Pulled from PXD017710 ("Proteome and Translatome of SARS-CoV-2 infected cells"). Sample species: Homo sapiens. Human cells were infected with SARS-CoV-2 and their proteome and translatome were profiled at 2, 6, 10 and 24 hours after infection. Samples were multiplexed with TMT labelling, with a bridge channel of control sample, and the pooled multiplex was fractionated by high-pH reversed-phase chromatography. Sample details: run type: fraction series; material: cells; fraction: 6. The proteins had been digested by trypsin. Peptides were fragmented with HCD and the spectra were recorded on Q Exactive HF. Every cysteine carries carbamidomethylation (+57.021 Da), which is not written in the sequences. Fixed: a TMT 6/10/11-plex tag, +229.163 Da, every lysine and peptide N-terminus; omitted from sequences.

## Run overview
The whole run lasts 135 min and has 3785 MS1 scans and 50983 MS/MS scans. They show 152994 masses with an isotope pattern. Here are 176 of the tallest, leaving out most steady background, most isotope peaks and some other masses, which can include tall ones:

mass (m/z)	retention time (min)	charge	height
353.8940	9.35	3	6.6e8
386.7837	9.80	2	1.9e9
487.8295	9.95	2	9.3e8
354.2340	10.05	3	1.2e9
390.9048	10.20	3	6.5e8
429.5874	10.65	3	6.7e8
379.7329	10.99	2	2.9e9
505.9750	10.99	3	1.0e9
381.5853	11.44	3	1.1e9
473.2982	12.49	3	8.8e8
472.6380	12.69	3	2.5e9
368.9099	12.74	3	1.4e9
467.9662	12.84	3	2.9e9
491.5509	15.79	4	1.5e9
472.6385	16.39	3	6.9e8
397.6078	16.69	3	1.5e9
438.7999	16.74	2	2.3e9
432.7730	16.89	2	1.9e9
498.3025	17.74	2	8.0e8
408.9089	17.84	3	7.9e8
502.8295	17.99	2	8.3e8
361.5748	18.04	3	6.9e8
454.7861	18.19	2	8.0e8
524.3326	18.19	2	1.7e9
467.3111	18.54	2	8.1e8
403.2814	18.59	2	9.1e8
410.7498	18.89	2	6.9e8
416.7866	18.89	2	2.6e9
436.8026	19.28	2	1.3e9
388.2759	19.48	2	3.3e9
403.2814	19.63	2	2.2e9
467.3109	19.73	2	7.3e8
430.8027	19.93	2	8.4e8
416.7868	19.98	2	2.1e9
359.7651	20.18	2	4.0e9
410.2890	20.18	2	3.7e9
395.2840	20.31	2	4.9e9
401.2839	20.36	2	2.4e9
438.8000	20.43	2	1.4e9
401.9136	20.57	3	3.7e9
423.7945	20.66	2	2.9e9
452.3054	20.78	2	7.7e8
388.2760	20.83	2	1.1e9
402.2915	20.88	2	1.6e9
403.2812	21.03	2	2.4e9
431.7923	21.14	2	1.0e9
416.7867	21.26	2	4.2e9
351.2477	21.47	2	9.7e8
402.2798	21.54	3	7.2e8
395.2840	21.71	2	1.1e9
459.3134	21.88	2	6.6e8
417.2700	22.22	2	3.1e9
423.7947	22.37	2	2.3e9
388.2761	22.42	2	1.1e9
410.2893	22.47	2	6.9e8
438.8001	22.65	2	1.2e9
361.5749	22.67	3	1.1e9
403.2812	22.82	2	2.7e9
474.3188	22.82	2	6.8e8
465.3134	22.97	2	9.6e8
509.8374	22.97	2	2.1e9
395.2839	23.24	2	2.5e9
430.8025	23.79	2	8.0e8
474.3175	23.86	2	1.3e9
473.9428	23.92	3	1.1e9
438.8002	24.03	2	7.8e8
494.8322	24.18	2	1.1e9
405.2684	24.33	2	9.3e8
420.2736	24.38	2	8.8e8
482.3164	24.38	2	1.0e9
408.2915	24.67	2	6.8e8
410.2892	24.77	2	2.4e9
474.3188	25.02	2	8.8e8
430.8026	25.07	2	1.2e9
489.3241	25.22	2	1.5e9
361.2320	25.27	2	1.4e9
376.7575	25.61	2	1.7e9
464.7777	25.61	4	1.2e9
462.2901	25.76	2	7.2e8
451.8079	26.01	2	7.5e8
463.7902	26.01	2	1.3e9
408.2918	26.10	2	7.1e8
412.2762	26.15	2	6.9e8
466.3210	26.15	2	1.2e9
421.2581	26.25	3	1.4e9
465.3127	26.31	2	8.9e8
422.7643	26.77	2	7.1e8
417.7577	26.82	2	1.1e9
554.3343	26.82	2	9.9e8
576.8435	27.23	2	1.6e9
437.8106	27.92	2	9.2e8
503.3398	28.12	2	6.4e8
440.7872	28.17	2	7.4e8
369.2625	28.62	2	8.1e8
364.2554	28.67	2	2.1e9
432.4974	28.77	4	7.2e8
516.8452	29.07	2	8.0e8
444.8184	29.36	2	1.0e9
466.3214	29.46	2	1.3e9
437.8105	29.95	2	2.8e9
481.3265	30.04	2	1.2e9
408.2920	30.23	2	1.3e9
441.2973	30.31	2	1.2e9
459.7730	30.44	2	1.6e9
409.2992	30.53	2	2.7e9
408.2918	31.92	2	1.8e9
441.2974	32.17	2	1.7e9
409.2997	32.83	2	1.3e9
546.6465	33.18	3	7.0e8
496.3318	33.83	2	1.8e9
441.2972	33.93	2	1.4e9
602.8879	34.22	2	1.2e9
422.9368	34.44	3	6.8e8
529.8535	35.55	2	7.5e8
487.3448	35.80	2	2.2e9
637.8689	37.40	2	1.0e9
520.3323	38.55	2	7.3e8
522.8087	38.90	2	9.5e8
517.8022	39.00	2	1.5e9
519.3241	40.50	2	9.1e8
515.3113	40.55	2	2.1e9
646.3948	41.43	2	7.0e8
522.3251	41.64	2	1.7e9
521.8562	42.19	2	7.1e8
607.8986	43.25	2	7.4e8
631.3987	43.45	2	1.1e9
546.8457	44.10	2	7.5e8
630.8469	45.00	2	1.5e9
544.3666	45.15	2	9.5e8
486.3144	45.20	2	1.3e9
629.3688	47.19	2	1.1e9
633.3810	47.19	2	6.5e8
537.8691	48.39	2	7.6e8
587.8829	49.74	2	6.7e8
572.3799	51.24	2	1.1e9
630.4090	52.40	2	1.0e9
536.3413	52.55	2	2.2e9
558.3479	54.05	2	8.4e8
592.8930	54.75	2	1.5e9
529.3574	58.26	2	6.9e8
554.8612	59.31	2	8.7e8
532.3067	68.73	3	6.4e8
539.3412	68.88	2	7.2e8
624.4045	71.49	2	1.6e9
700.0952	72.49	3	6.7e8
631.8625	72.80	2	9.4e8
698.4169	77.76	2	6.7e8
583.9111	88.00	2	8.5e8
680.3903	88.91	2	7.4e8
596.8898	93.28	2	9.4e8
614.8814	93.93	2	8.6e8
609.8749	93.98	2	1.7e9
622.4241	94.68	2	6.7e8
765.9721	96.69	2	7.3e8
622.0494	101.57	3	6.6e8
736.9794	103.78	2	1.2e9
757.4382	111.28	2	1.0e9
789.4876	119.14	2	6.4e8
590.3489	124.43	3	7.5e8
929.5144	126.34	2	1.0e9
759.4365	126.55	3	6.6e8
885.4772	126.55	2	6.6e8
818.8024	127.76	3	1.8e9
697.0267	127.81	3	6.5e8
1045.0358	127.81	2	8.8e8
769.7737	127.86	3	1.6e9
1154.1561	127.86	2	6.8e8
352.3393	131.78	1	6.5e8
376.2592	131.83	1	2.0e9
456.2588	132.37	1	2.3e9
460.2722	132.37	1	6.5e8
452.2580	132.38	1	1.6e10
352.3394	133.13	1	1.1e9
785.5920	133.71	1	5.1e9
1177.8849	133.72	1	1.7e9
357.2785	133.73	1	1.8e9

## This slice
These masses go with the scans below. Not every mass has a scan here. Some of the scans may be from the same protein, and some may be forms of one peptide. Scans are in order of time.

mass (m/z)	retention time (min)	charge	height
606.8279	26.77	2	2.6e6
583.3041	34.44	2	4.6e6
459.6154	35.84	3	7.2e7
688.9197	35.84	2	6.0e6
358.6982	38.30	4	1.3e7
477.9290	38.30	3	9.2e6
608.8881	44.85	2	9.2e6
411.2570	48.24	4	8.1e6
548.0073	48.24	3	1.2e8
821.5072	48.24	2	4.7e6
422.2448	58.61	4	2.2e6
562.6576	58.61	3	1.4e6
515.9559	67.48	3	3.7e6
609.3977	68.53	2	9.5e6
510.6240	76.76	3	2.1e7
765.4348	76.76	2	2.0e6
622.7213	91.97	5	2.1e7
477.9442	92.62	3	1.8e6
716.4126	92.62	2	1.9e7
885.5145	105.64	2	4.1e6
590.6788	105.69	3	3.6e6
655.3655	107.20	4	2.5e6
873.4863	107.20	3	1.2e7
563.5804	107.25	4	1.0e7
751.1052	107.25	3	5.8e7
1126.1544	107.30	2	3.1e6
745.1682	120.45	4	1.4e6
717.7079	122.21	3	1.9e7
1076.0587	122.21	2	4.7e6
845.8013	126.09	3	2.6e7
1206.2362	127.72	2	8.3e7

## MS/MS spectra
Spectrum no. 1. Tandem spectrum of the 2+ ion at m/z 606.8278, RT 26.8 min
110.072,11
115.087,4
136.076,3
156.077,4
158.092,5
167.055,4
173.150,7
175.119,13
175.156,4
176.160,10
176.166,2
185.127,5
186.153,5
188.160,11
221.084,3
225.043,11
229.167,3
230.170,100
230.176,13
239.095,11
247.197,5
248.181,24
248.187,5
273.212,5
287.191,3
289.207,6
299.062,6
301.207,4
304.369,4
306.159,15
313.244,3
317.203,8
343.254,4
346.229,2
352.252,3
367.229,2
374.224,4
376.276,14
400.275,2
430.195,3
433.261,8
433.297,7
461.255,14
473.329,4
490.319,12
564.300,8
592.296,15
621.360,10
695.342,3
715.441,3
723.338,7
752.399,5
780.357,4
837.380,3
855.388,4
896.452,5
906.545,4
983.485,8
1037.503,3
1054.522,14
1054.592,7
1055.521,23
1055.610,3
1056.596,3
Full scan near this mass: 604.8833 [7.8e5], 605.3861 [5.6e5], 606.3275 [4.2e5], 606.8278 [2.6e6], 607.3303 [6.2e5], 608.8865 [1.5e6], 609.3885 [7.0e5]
What it could be:
1) SGSMMGGK | almost certain
Protein: Sushi domain-containing protein 2 (SUSD2, Q9UGT4)
Matched peaks:
cleaved tag 230.170
a1 289.207
b1 317.203
a2 346.229
b2 374.224
y1 376.276
a3 433.261
y2 433.297
b3 461.255
y3 490.319
a4 564.300
b4 592.296
y4 621.360
a5 695.342
b5 723.338
y5 752.399
b6 780.357
b7 837.380
y7 896.452

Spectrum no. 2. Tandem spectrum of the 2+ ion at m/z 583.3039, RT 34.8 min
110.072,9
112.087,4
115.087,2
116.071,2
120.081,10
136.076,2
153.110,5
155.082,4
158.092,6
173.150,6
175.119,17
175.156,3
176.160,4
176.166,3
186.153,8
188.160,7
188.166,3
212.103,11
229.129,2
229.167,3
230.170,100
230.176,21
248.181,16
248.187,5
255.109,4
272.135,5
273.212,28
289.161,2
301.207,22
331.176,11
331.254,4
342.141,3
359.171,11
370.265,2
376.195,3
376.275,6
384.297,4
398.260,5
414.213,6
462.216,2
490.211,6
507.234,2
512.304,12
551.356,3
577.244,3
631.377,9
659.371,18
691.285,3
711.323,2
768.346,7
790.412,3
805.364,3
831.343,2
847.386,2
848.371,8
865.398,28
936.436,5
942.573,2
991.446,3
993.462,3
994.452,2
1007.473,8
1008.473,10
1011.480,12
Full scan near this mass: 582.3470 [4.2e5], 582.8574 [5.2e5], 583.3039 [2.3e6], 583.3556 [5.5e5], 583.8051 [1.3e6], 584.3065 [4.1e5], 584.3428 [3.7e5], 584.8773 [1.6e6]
What it could be:
1) APGGFMSNR | almost certain
Protein: N-terminal kinase-like protein (SCYL1, Q96KG9)
Matched peaks:
immonium R-17 112.087
immonium F 120.081
y1-17 158.092
y1 175.119
PGG internal 212.103
cleaved tag 230.170
y2-17 272.135
a1 273.212
y2 289.161
b1 301.207
y3-17 359.171
a2 370.265
y3 376.195
b2 398.260
y4-17 490.211
y4 507.234
b4 512.304
PGGFMS internal 577.244
a5 631.377
b5 659.371
y6 711.323
y7 768.346
b6 790.412
y8-18 847.386
y8-17 848.371
y8 865.398

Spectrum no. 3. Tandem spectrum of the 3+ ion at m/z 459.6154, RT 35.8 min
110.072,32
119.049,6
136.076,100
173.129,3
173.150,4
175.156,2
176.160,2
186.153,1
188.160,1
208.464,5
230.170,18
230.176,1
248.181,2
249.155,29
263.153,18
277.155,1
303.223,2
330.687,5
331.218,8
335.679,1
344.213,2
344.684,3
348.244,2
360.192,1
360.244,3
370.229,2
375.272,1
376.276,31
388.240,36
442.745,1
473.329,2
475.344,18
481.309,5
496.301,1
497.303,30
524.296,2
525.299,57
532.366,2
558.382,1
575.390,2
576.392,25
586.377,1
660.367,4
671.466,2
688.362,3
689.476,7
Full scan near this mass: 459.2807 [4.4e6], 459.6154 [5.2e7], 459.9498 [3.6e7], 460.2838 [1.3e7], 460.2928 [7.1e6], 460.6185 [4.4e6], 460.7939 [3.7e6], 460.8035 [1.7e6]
What it could be:
1) TGHYLTVK | almost certain
Protein: ATP-dependent RNA helicase DHX15 (DHX15, O43143)
Matched peaks:
immonium H 110.072
immonium Y 136.076
cleaved tag 230.170
b3^2+ 263.153
YL internal 277.155
a1 303.223
b1 331.218
b4-18^2+ 335.679
b4^2+ 344.684
a2 360.244
b2-18 370.229
y1 376.276
b2 388.240
b6-18^2+ 442.745
y2 475.344
a3 497.303
b3 525.299
y3-18 558.382
y3 576.392
a4 660.367
y4-18 671.466
b4 688.362
y4 689.476

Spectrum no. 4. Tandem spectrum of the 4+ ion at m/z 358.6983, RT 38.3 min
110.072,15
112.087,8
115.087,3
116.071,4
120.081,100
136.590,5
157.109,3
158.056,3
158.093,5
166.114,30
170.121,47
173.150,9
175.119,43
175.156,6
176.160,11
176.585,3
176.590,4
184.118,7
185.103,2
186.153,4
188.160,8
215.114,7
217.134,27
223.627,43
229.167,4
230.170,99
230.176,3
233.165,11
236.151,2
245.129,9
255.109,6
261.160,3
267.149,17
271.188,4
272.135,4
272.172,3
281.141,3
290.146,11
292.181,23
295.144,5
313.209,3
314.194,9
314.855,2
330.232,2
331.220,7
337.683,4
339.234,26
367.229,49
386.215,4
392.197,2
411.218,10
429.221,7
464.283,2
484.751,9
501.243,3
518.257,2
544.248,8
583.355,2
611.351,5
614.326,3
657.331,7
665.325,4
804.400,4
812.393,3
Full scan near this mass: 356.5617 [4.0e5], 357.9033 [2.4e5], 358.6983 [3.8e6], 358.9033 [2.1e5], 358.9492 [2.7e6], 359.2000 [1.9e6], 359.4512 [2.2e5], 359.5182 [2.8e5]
What it could be:
1) HPFFLDDRR | almost certain
Protein: Acid ceramidase (ASAH1, Q13510)
Matched peaks:
immonium H 110.072
immonium R-17 112.087
immonium F 120.081
y1-18 157.109
y1-17 158.093
y2^2+ 166.114
y1 175.119
b1^2+ 184.118
y3-17^2+ 215.114
PF-28 internal 217.134
y3^2+ 223.627
cleaved tag 230.170
FL-28 internal 233.165
PF internal 245.129
FL internal 261.160
FF-28 internal 267.149
y4-18^2+ 272.135
y4^2+ 281.141
FF internal 295.144
y2-18 313.209
y2-17 314.194
y2 331.220
y5^2+ 337.683
a1 339.234
b1 367.229
PFF internal 392.197
y6^2+ 411.218
y3-17 429.221
b2 464.283
y7^2+ 484.751
y4-17 544.248
a3 583.355
b3 611.351
y5-17 657.331
y6-17 804.400

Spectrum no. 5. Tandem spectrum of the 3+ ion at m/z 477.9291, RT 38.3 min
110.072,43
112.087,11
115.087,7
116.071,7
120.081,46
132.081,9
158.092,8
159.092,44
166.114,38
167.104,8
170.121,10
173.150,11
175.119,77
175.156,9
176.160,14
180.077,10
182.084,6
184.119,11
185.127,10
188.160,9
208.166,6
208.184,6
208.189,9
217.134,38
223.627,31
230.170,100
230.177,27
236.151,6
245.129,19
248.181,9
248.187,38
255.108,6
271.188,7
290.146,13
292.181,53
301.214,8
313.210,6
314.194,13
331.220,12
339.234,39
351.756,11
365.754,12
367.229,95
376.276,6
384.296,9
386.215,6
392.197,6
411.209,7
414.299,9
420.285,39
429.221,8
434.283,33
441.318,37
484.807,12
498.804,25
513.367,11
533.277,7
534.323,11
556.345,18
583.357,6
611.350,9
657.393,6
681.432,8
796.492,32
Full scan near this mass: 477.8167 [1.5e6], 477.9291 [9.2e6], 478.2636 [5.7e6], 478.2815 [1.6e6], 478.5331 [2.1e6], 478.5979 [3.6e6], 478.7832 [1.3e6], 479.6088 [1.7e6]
The same neutral mass as scan 4, in a different charge state and at about the same time. Recurring here: that scan's b1, b1^2+, b3, y1, y2, y2^2+ and y3^2+.
What it could be:
1) HPFFLDDRR | almost certain
Protein: Acid ceramidase (ASAH1, Q13510)
Matched peaks:
immonium H 110.072
immonium R-17 112.087
immonium F 120.081
y1-17 158.092
y2^2+ 166.114
y1 175.119
b1^2+ 184.119
y3^2+ 223.627
cleaved tag 230.170
y2-18 313.210
y2-17 314.194
y2 331.220
a1 339.234
b1 367.229
PFF internal 392.197
y3-17 429.221
y8^2+ 533.277
a3 583.357
b3 611.350

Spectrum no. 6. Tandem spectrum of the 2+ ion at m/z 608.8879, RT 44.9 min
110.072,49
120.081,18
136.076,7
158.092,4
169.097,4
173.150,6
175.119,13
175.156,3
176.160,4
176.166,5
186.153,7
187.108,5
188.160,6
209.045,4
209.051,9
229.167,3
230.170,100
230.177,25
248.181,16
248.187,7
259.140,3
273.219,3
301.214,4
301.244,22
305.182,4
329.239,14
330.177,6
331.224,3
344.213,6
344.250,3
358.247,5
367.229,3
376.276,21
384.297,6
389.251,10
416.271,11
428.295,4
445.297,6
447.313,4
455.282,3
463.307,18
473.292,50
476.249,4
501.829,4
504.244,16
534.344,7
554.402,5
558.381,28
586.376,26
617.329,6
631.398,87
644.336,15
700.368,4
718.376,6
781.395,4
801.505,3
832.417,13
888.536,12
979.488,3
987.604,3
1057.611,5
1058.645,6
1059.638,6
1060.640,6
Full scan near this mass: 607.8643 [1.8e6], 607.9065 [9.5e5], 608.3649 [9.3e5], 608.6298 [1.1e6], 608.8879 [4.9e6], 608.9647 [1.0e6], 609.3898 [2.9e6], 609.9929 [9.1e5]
What it could be:
1) VSGIPASK | almost certain
Protein: NAD-dependent protein deacetylase sirtuin-3, mitochondrial (SIRT3, Q9NTG7)
Matched peaks:
cleaved tag 230.170
a1 301.244
b1 329.239
y1 376.276
b2 416.271
a3 445.297
b3-18 455.282
y2 463.307
b3 473.292
y3 534.344
a4 558.381
b4 586.376
y4 631.398
y6 801.505
y7 888.536
Apparently also in the isolation window: NCLTNFHGM[Oxidation]DLTR (3+, m/z 608.63): y1 175.119, y3 389.251, b2 504.244, b3 617.329, b4 718.376, b5 832.417, b6 979.488

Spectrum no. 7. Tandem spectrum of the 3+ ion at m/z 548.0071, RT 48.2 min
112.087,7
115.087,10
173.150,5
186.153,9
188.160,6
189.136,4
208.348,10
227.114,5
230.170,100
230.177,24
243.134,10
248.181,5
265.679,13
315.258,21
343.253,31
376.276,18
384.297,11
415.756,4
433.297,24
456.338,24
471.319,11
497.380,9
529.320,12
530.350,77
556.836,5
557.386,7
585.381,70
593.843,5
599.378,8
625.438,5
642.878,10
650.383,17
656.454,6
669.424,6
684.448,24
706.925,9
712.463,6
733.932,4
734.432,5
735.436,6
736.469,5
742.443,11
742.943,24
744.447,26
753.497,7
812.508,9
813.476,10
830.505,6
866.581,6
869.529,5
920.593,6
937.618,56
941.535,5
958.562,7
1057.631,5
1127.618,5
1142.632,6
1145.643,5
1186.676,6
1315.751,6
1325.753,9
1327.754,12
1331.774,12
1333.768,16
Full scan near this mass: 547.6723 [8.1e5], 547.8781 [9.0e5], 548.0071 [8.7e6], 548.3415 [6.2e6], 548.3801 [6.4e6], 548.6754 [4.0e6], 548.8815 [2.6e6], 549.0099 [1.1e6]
What it could be:
1) LLEVQGSRPGK | almost certain
Protein: Serine/threonine-protein phosphatase PP1-alpha catalytic subunit (PPP1CA, P62136)
Matched peaks:
immonium R-17 112.087
cleaved tag 230.170
LE internal 243.134
y3^2+ 265.679
a1 315.258
b1 343.253
y1 376.276
y6^2+ 415.756
y2 433.297
b2 456.338
y8^2+ 529.320
y3 530.350
b8^2+ 556.836
a3 557.386
b3 585.381
y9^2+ 593.843
y10^2+ 650.383
a4 656.454
y4-17 669.424
b4 684.448
b5 812.508
y6-17 813.476
y6 830.505
b6 869.529
y7-17 941.535
y7 958.562
y8 1057.631
y9 1186.676

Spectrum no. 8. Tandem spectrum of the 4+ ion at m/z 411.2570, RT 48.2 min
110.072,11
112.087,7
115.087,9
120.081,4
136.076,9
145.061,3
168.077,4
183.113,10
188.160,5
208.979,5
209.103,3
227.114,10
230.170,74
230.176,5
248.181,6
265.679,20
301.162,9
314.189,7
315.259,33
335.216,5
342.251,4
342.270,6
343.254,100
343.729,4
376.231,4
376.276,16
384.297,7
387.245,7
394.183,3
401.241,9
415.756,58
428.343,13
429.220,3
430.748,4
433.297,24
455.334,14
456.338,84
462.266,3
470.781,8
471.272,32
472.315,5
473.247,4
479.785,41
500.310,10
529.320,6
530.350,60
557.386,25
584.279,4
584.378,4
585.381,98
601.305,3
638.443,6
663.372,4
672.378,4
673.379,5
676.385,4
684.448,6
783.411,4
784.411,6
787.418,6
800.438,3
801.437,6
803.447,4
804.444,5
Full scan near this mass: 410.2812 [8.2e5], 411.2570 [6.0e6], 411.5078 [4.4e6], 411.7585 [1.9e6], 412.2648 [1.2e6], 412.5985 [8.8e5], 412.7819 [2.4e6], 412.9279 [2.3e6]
The same neutral mass as scan 7, in a different charge state and at about the same time. Recurring here: that scan's b3, b4, y1, y2, y3, y3^2+, y6^2+ and y8^2+.
What it could be:
1) LLEVQGSRPGK | almost certain
Protein: Serine/threonine-protein phosphatase PP1-alpha catalytic subunit (PPP1CA, P62136)
Matched peaks:
immonium R-17 112.087
GS internal 145.061
cleaved tag 230.170
y3^2+ 265.679
GSR internal 301.162
a1 315.259
y4-17^2+ 335.216
b1 343.254
y4^2+ 343.729
y1 376.276
y5^2+ 387.245
y6^2+ 415.756
a2 428.343
QGSR internal 429.220
y2 433.297
b2 456.338
y7-18^2+ 470.781
y7-17^2+ 471.272
y7^2+ 479.785
y8^2+ 529.320
y3 530.350
a3 557.386
b3 585.381
b4 684.448

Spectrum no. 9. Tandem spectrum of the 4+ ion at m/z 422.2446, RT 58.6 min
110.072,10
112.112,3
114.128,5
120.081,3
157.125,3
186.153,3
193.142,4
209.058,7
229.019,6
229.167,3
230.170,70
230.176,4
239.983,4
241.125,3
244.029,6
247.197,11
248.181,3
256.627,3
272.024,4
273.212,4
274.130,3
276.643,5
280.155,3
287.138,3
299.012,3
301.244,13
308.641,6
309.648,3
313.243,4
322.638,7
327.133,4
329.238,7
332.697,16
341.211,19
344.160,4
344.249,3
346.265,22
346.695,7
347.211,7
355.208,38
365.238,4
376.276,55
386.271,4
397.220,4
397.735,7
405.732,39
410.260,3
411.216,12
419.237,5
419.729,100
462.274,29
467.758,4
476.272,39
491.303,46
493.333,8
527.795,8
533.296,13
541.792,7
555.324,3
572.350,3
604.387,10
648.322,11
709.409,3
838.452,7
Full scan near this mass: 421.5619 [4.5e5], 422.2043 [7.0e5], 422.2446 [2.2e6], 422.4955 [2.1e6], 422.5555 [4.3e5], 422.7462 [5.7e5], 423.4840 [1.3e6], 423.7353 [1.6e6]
What it could be:
1) RWHELMLDK | almost certain
Protein: Acid ceramidase (ASAH1, Q13510)
Matched peaks:
immonium H 110.072
cleaved tag 230.170
b4^3+ 280.155
b3-17^2+ 346.695
b3^2+ 355.208
y1 376.276
b1 386.271
b4-17^2+ 411.216
b4^2+ 419.729
b5-17^2+ 467.758
b5^2+ 476.272
y2 491.303
b6^2+ 541.792
b2-17 555.324
b2 572.350
y3 604.387
b3 709.409
b4 838.452

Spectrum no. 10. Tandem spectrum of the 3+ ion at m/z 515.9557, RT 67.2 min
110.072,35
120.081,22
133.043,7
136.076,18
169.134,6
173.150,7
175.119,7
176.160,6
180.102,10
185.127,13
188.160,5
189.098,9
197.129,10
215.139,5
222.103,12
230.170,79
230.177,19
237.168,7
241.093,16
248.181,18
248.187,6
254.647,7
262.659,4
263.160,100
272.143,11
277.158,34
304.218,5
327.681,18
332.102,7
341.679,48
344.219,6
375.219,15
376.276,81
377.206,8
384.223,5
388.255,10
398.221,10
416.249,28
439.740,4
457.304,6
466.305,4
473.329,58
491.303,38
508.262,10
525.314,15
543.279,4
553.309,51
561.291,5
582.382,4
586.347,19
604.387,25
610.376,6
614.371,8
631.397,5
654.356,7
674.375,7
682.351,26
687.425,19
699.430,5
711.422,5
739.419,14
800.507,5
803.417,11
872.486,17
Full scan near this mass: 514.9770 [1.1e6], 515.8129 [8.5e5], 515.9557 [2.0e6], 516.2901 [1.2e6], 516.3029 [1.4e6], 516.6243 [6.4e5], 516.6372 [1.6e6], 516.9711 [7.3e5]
Compared with scan 9, this peptide measures about 140.10 Da lighter. Shared peaks include scan 9's y1, y2 and y3.
What it could be:
1) WHELM[Oxidation]LDK | almost certain
Protein: Acid ceramidase (ASAH1, Q13510)
Matched peaks:
immonium H 110.072
cleaved tag 230.170
b2^2+ 277.158
b3^2+ 341.679
y1 376.276
a1 388.255
b4^2+ 398.221
b1 416.249
y2 491.303
a2 525.314
b2 553.309
y3 604.387
a3 654.356
b3 682.351
y4-64 687.425
y5-64 800.507
Apparently also in the isolation window: M[Oxidation]PSLEISAPK (3+, m/z 516.30): y2 473.329, b3 561.291, y4 631.397, b4 674.375, b5 803.417

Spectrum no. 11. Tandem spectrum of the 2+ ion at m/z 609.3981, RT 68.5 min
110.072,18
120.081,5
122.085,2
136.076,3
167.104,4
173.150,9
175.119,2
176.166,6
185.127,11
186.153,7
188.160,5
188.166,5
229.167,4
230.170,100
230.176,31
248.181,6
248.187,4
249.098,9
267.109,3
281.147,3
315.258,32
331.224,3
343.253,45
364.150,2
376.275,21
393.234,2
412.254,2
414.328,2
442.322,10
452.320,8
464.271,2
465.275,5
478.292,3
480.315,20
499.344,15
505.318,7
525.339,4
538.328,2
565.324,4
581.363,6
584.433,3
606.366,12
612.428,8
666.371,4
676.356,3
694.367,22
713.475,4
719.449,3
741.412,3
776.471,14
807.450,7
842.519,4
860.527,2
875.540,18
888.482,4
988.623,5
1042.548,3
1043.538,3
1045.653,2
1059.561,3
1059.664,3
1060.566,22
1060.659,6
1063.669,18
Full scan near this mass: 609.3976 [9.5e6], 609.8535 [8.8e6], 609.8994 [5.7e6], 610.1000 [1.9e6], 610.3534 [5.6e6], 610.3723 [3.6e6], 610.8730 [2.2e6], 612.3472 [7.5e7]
What it could be:
1) IVGLTEK | highly likely
Protein: Chromosome-associated kinesin KIF4A (KIF4A, O95239) (or a close relative)
Matched peaks:
cleaved tag 230.170
a1 315.258
b1 343.253
y1 376.275
a2 414.328
b2 442.322
b3 499.344
y2 505.318
a4 584.433
y3 606.366
b4 612.428
b5 713.475
y4 719.449
y5 776.471
b6 842.519
y6 875.540

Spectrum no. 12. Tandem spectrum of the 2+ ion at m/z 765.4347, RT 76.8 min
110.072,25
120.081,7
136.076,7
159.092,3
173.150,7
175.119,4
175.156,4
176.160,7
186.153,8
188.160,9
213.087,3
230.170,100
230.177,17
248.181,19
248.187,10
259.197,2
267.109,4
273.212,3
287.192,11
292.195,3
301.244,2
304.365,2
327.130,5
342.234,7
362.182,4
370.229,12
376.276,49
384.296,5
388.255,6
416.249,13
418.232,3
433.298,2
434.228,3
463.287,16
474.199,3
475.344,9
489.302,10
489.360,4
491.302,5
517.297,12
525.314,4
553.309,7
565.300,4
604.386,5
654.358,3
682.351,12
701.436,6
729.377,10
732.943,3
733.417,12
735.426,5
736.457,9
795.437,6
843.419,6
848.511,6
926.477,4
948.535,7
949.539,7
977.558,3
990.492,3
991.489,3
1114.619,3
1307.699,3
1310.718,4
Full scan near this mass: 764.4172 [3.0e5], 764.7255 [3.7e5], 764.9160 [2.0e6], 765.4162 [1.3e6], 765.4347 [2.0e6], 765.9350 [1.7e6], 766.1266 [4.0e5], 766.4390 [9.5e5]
Relative to scan 10, this peptide measures about 15.99 Da lighter. Recurring here: that scan's b1, b2, b3, y1, y2 and y3.
What it could be:
1) WHELMLDK | almost certain
Protein: Acid ceramidase (ASAH1, Q13510)
Matched peaks:
immonium H 110.072
immonium W 159.092
cleaved tag 230.170
y1 376.276
a1 388.255
b1 416.249
y2 491.302
a2 525.314
b2 553.309
y3 604.386
a3 654.358
b3 682.351
y4 735.426
b4 795.437
y5 848.511
b5 926.477
y6 977.558
y7 1114.619

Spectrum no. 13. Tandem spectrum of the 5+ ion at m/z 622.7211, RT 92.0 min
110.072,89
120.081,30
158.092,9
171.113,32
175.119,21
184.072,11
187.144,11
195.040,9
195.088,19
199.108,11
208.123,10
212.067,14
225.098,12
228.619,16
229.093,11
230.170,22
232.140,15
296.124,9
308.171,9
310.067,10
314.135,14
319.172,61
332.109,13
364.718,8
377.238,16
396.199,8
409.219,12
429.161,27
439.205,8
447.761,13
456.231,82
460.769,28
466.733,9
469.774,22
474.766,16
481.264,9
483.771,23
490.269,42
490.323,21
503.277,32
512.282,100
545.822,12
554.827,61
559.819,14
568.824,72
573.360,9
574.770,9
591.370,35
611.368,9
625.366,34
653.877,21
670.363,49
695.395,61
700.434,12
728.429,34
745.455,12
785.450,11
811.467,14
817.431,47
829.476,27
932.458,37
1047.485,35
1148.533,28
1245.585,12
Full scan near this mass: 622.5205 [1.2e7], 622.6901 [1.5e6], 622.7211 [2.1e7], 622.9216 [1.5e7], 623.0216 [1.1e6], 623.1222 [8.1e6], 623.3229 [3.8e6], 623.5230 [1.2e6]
What it could be:
1) FLTHTHGLLGTLNNDPTDDFTLHSGR via the M+1 peak | almost certain
Protein: Sushi domain-containing protein 2 (SUSD2, Q9UGT4)
Matched peaks:
immonium H 110.072
immonium F 120.081
y1-17 158.092
GL internal 171.113
y1 175.119
HG internal 195.088
PT internal 199.108
HS internal 225.098
y4^2+ 228.619
NN internal 229.093
cleaved tag 230.170
y2 232.140
DPT-18 internal 296.124
HGL internal 308.171
DPT internal 314.135
y3 319.172
TDD internal 332.109
b4^2+ 364.718
b1 377.238
y7^2+ 409.219
DPTD internal 429.161
y4-17 439.205
y4 456.231
y8^2+ 466.733
b6-18^2+ 474.766
b6^2+ 483.771
b2 490.323
b7-18^2+ 503.277
b7^2+ 512.282
b8-18^2+ 559.819
b8^2+ 568.824
b3-18 573.360
y10^2+ 574.770
b3 591.370
b9^2+ 625.366
b10^2+ 653.877
y6 670.363
b11-18^2+ 695.395
a4 700.434
b4 728.429
b5-18 811.467
y7 817.431
b5 829.476
y8 932.458
y9 1047.485
y10 1148.533
y11 1245.585

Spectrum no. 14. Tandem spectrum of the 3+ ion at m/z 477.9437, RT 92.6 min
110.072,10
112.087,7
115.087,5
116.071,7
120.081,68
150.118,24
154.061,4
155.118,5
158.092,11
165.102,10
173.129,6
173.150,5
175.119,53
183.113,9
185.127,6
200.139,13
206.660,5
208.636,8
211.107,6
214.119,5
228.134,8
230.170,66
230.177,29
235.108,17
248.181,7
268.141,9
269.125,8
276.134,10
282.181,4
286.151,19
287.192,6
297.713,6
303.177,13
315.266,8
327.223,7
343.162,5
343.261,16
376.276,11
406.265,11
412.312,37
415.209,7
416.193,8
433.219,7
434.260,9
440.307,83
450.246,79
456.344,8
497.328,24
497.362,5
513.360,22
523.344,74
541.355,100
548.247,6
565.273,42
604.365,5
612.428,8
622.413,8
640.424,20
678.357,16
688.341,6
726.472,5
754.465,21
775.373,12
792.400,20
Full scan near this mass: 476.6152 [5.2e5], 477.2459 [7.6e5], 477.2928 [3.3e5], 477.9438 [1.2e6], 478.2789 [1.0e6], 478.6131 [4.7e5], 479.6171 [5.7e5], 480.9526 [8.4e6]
What it could be:
1) PLTVNLDFQR | almost certain
Protein: Acid ceramidase (ASAH1, Q13510)
Matched peaks:
immonium R-17 112.087
immonium F 120.081
y1-17 158.092
y1 175.119
NL-28 internal 200.139
VN internal 214.119
NL internal 228.134
cleaved tag 230.170
FQ internal 276.134
y2-17 286.151
y2 303.177
b1 327.223
NLD internal 343.162
a2 412.312
y3-17 433.219
b2 440.307
y3 450.246
a3 513.360
b3-18 523.344
b3 541.355
y4-17 548.247
y4 565.273
a4 612.428
b4-18 622.413
b4 640.424
y5 678.357
a5 726.472
b5 754.465
y6-17 775.373
y6 792.400

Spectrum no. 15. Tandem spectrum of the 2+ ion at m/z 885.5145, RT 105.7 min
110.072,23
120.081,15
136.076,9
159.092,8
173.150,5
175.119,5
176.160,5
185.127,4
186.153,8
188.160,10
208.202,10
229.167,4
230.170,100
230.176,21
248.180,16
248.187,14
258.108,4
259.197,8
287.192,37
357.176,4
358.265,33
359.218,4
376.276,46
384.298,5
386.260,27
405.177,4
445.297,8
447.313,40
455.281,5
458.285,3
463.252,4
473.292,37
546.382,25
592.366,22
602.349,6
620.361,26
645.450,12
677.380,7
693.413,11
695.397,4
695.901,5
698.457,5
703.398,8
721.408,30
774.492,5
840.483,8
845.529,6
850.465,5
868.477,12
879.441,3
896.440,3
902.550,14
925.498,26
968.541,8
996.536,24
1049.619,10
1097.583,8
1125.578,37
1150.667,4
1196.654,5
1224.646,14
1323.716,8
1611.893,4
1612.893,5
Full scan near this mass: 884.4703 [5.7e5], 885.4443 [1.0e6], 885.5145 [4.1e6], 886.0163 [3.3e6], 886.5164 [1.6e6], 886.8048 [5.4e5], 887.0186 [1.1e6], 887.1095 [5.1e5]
What it could be:
1) GVSFTFGAEVVAK | almost certain
Protein: Serine/threonine-protein phosphatase PP1-alpha catalytic subunit (PPP1CA, P62136) (or a close relative)
Matched peaks:
immonium F 120.081
cleaved tag 230.170
GAE internal 258.108
a1 259.197
b1 287.192
GAEV internal 357.176
a2 358.265
y1 376.276
b2 386.260
FGAE internal 405.177
a3 445.297
y2 447.313
b3-18 455.281
b3 473.292
y3 546.382
a4 592.366
b4-18 602.349
b4 620.361
y4 645.450
a5 693.413
b5-18 703.398
b5 721.408
y5 774.492
a6 840.483
y6 845.529
b6-18 850.465
b6 868.477
y7 902.550
b7 925.498
a8 968.541
b8 996.536
y8 1049.619
a9 1097.583
b9 1125.578
y9 1150.667
a10 1196.654
b10 1224.646
b11 1323.716

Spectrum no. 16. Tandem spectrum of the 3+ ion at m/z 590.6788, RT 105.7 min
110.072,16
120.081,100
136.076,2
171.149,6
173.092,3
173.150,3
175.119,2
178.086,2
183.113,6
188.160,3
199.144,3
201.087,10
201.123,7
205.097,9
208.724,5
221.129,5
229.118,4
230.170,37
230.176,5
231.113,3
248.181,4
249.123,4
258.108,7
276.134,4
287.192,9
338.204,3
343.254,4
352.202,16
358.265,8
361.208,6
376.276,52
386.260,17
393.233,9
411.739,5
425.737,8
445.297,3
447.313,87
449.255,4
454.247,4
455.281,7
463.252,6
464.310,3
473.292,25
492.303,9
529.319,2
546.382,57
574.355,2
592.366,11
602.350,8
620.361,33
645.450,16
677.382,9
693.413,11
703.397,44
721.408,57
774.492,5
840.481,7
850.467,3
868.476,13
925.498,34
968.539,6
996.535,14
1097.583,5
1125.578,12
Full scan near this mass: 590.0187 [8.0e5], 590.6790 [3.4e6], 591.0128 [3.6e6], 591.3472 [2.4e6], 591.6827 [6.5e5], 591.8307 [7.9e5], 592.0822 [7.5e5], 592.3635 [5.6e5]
The same neutral mass as scan 15, at another charge and at about the same time. Shared peaks include that scan's b7, b8, b9, y1, y2, y3, y4 and y5.
What it could be:
1) GVSFTFGAEVVAK | almost certain
Protein: Serine/threonine-protein phosphatase PP1-alpha catalytic subunit (PPP1CA, P62136) (or a close relative)
Matched peaks:
immonium F 120.081
VV-28 internal 171.149
AE-28 internal 173.092
VV internal 199.144
AE internal 201.087
EV-28 internal 201.123
FG internal 205.097
FT-28 internal 221.129
EV internal 229.118
cleaved tag 230.170
FT-18 internal 231.113
FT internal 249.123
GAE internal 258.108
FGA internal 276.134
b1 287.192
a2 358.265
y1 376.276
b2 386.260
a3 445.297
y2 447.313
b3-18 455.281
b3 473.292
y3 546.382
a4 592.366
b4-18 602.350
b4 620.361
y4 645.450
a5 693.413
b5-18 703.397
b5 721.408
y5 774.492
a6 840.481
b6-18 850.467
b6 868.476
b7 925.498
a8 968.539
b8 996.535
a9 1097.583
b9 1125.578

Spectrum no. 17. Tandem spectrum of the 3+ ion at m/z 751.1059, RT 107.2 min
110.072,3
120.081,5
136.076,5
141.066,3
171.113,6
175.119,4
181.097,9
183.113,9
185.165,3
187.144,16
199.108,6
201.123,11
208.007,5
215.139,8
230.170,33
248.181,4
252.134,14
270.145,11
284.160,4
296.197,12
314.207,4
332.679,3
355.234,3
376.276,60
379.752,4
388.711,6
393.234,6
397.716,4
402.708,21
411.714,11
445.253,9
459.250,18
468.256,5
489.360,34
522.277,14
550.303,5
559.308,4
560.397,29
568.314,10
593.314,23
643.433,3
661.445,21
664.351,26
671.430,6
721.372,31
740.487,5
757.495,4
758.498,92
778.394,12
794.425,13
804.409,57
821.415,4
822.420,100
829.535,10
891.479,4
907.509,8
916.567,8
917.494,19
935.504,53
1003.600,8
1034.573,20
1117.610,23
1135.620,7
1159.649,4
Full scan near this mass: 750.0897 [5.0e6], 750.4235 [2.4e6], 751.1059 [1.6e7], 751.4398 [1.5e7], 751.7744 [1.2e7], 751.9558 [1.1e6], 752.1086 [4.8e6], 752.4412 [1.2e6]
What it could be:
1) YEAAGTLVTLSSAPTAIK | almost certain
Protein: Coatomer subunit beta (COPB1, P53618)
Matched peaks:
immonium Y 136.076
PT-28 internal 171.113
PT-18 internal 181.097
VT-18 internal 183.113
TL-28 internal 187.144
PT internal 199.108
VT internal 201.123
TL internal 215.139
cleaved tag 230.170
APT-18 internal 252.134
APT internal 270.145
TLV-18 internal 296.197
TLV internal 314.207
y1 376.276
y5^2+ 379.752
b1 393.234
y2 489.360
b2 522.277
y3 560.397
b3 593.314
y4-18 643.433
y4 661.445
b4 664.351
b5 721.372
y5-18 740.487
y5 758.498
a6 794.425
b6-18 804.409
b6 822.420
y6 829.535
a7 907.509
y7 916.567
b7-18 917.494
b7 935.504
y8 1003.600
b8 1034.573
b9-18 1117.610
b9 1135.620

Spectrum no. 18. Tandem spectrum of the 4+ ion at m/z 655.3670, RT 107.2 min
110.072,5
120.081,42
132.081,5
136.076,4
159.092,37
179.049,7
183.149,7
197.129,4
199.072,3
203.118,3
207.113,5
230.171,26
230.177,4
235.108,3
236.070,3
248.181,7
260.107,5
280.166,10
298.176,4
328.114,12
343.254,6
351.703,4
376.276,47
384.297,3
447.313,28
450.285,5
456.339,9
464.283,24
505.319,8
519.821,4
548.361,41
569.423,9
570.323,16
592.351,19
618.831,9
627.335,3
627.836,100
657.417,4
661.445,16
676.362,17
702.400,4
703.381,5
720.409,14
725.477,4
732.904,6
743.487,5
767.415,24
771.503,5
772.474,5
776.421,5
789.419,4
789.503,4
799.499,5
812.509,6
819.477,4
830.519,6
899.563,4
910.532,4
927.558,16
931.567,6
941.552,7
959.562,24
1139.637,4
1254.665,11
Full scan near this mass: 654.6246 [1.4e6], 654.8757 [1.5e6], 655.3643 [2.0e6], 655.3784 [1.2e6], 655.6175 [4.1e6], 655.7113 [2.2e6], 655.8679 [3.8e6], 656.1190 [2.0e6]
What it could be:
1) RNVTVQPDDPISFMQLTAK | almost certain
Protein: Coatomer subunit beta (COPB1, P53618)
Matched peaks:
immonium F 120.081
SF-28 internal 207.113
cleaved tag 230.171
SF internal 235.108
MQ internal 260.107
PIS-18 internal 280.166
PIS internal 298.176
PDD internal 328.114
y1 376.276
y2 447.313
b6^2+ 464.283
y3 548.361
b8^2+ 570.323
b9-18^2+ 618.831
b9^2+ 627.836
y4 661.445
b10^2+ 676.362
b11^2+ 732.904
b12-18^2+ 767.415
a5 771.503
y5-17 772.474
b12^2+ 776.421
y5 789.503
b5 799.499
a6 899.563
b6-17 910.532
b6 927.558
b8 1139.637
b9 1254.665

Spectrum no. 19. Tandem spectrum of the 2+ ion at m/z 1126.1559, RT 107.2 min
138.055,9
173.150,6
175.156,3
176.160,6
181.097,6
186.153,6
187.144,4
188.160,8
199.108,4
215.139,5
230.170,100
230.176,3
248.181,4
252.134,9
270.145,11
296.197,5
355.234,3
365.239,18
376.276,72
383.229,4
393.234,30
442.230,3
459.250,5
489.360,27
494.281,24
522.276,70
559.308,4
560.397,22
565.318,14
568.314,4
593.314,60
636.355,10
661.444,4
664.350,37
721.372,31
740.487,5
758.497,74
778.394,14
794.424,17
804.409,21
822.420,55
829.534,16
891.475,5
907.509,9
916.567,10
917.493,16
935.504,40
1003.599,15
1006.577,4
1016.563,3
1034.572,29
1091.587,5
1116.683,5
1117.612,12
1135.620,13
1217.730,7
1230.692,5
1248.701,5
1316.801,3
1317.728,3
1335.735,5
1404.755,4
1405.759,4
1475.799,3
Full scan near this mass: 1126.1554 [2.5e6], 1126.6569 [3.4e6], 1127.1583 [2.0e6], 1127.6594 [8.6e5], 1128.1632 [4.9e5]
The same neutral mass as scan 17, in a different charge state and at about the same time. Shared peaks include that scan's y1, y2, y3, y4, y5, y6, y7 and y8.
What it could be:
1) YEAAGTLVTLSSAPTAIK | almost certain
Protein: Coatomer subunit beta (COPB1, P53618)
Matched peaks:
PT-18 internal 181.097
TL-28 internal 187.144
PT internal 199.108
TL internal 215.139
cleaved tag 230.170
APT-18 internal 252.134
APT internal 270.145
a1 365.239
y1 376.276
PTAI internal 383.229
b1 393.234
y2 489.360
a2 494.281
b2 522.276
y3 560.397
a3 565.318
b3 593.314
a4 636.355
y4 661.444
b4 664.350
b5 721.372
y5-18 740.487
y5 758.497
a6 794.424
b6-18 804.409
b6 822.420
y6 829.534
a7 907.509
y7 916.567
b7-18 917.493
b7 935.504
y8 1003.599
a8 1006.577
b8-18 1016.563
b8 1034.572
y9 1116.683
b9-18 1117.612
b9 1135.620
y10 1217.730
b10-18 1230.692
b10 1248.701
y11 1316.801
b11-18 1317.728
b11 1335.735
b12-18 1404.755
b12-18 isotope 1405.759
b13-18 1475.799

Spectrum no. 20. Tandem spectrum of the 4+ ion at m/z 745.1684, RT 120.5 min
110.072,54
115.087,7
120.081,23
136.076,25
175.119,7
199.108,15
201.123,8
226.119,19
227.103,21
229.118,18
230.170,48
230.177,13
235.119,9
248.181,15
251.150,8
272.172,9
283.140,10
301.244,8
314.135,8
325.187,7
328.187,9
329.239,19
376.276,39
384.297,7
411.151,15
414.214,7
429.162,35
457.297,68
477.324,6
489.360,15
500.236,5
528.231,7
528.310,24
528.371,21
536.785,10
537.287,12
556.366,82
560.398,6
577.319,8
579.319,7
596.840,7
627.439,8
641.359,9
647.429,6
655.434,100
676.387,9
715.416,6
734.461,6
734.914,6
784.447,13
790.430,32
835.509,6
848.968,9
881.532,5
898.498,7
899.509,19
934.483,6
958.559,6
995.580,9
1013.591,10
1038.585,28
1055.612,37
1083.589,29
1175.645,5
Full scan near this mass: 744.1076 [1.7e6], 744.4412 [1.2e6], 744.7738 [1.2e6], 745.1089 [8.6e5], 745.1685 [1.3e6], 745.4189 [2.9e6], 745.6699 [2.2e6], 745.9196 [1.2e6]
What it could be:
1) VQVVPESDVVEVYLHPGAVVFGRPR | almost certain
Protein: Mitochondrial inner membrane m-AAA protease component paraplegin (SPG7, Q9UQ90)
Matched peaks:
immonium H 110.072
immonium F 120.081
immonium Y 136.076
y1 175.119
PE-28 internal 199.108
VE-28 internal 201.123
PGA internal 226.119
PE internal 227.103
VE internal 229.118
cleaved tag 230.170
HP internal 235.119
LH internal 251.150
y2 272.172
a1 301.244
PES internal 314.135
PGAV internal 325.187
VVE internal 328.187
b1 329.239
YLH internal 414.214
PESD internal 429.162
b2 457.297
PESDV internal 528.231
y10^2+ 528.310
a3 528.371
b3 556.366
y11^2+ 596.840
a4 627.439
b4 655.434
y13^2+ 734.914
y14^2+ 784.447
y15^2+ 848.968
b6 881.532
y16^2+ 898.498
y9 958.559
y10-17 1038.585
y10 1055.612
b8 1083.589
y11-17 1175.645

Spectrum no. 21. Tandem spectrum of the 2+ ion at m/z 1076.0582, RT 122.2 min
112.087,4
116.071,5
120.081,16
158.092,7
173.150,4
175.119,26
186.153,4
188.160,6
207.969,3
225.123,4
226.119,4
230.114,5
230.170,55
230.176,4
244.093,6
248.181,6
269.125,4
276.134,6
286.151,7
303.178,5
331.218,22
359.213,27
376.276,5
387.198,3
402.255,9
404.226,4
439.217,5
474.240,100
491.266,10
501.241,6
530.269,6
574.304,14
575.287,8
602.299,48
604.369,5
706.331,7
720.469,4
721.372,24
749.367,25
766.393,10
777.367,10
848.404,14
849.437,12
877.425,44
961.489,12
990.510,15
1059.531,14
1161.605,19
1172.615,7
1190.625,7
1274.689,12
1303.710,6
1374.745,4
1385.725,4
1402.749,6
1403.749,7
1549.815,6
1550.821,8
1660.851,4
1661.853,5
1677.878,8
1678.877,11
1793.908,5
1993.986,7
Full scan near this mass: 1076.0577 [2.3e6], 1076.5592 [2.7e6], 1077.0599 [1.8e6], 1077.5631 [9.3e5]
What it could be:
1) EDQFQLSLLAAMGNTQR | almost certain
Protein: Coatomer subunit beta (COPB1, P53618)
Matched peaks:
immonium R-17 112.087
immonium F 120.081
y1-17 158.092
y1 175.119
TQ internal 230.114
cleaved tag 230.170
DQ internal 244.093
QF internal 276.134
y2-17 286.151
y2 303.178
a1 331.218
b1 359.213
y3-17 387.198
y3 404.226
b2 474.240
y4-17 501.241
a3 574.304
y5 575.287
b3 602.299
y6 706.331
a4 721.372
b4 749.367
y7 777.367
y8 848.404
b5 877.425
y9 961.489
b6 990.510
b7-18 1059.531
y11 1161.605
b8-18 1172.615
b8 1190.625
y12 1274.689
b9 1303.710
b10 1374.745
y13-17 1385.725
y13 1402.749
y13 isotope 1403.749
y14 1549.815
y14 isotope 1550.821
y15-17 1660.851
y15-17 isotope 1661.853
y15 1677.878
y15 isotope 1678.877

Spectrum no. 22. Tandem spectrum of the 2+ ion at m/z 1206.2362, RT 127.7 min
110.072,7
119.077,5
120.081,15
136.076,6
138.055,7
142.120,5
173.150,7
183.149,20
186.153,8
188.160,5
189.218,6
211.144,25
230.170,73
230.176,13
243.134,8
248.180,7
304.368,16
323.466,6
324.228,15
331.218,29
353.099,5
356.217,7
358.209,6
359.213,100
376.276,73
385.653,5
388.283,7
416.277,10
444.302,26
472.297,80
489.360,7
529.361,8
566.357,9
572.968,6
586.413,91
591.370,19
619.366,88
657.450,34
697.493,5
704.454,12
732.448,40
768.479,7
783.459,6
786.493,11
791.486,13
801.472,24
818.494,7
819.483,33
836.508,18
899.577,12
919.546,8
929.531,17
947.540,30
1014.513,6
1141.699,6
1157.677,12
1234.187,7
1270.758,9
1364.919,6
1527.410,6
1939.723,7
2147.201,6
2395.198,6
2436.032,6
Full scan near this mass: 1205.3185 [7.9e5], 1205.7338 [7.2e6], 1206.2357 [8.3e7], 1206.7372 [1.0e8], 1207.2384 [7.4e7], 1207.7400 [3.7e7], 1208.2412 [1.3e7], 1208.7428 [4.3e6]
What it could be:
1) EIFLSQPILLELEAPLK | almost certain
Protein: Serine/threonine-protein phosphatase PP1-alpha catalytic subunit (PPP1CA, P62136) (or a close relative)
Matched peaks:
immonium F 120.081
PI-28 internal 183.149
PI internal 211.144
cleaved tag 230.170
LE internal 243.134
PIL internal 324.228
a1 331.218
LLE internal 356.217
b1 359.213
y1 376.276
a2 444.302
b2 472.297
y2 489.360
PILLE internal 566.357
y3 586.413
a3 591.370
b3 619.366
y4 657.450
a4 704.454
b4 732.448
y5-18 768.479
y5 786.493
a5 791.486
b5-18 801.472
b5 819.483
y6 899.577
a6 919.546
b6-18 929.531
b6 947.540
y8 1141.699
b8 1157.677
b9 1270.758

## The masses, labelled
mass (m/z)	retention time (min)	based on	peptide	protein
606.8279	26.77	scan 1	SGSMMGGK	SUSD2
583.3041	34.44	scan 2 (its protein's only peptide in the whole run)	APGGFMSNR	SCYL1 (rests on one peptide)
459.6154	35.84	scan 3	TGHYLTVK	DHX15
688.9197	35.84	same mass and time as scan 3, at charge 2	TGHYLTVK	DHX15
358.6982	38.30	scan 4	HPFFLDDRR	ASAH1
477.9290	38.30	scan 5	HPFFLDDRR	ASAH1
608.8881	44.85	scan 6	VSGIPASK	SIRT3
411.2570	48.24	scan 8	LLEVQGSRPGK	PPP1CA
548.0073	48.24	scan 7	LLEVQGSRPGK	PPP1CA
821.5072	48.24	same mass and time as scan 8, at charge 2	LLEVQGSRPGK	PPP1CA
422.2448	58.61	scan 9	RWHELMLDK	ASAH1
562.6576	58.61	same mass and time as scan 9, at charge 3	RWHELMLDK	ASAH1
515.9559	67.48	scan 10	WHELM[Oxidation]LDK	ASAH1
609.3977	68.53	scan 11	IVGLTEK	KIF4A (or a close relative)
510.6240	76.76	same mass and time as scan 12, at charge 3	WHELMLDK	ASAH1
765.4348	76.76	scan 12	WHELMLDK	ASAH1
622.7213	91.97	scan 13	FLTHTHGLLGTLNNDPTDDFTLHSGR via the M+1 peak	SUSD2
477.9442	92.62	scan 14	PLTVNLDFQR	ASAH1
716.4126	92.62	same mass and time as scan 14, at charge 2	PLTVNLDFQR	ASAH1
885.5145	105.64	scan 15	GVSFTFGAEVVAK	PPP1CA (or a close relative)
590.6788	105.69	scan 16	GVSFTFGAEVVAK	PPP1CA (or a close relative)
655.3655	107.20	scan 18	RNVTVQPDDPISFMQLTAK	COPB1
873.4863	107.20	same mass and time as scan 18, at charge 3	RNVTVQPDDPISFMQLTAK	COPB1
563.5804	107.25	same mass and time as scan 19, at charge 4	YEAAGTLVTLSSAPTAIK	COPB1
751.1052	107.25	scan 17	YEAAGTLVTLSSAPTAIK	COPB1
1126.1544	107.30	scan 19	YEAAGTLVTLSSAPTAIK	COPB1
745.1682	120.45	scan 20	VQVVPESDVVEVYLHPGAVVFGRPR	SPG7
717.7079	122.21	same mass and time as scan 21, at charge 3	EDQFQLSLLAAMGNTQR	COPB1
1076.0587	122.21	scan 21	EDQFQLSLLAAMGNTQR	COPB1
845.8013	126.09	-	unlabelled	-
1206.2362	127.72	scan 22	EIFLSQPILLELEAPLK	PPP1CA (or a close relative)

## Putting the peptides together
- Scans 1 and 13: 2 peptides of Sushi domain-containing protein 2 (SUSD2, Q9UGT4). These scans cover residues 69-76 and 588-613 of its 822 residues.
- Scans 4, 5, 9, 10, 12 and 14: 4 peptides of Acid ceramidase (ASAH1, Q13510). These scans cover residues 61-69, 184-193 and 326-334 of its 395 residues.
- Scans 7, 8, 15, 16 and 22: 3 peptides of Serine/threonine-protein phosphatase PP1-alpha catalytic subunit (PPP1CA, P62136). These scans cover residues 16-26, 44-60 and 222-234 of its 330 residues. 2 of the peptides could also come from a close relative.
- Scans 17, 18, 19 and 21: 3 peptides of Coatomer subunit beta (COPB1, P53618). These scans cover residues 262-279, 661-679 and 686-702 of its 953 residues.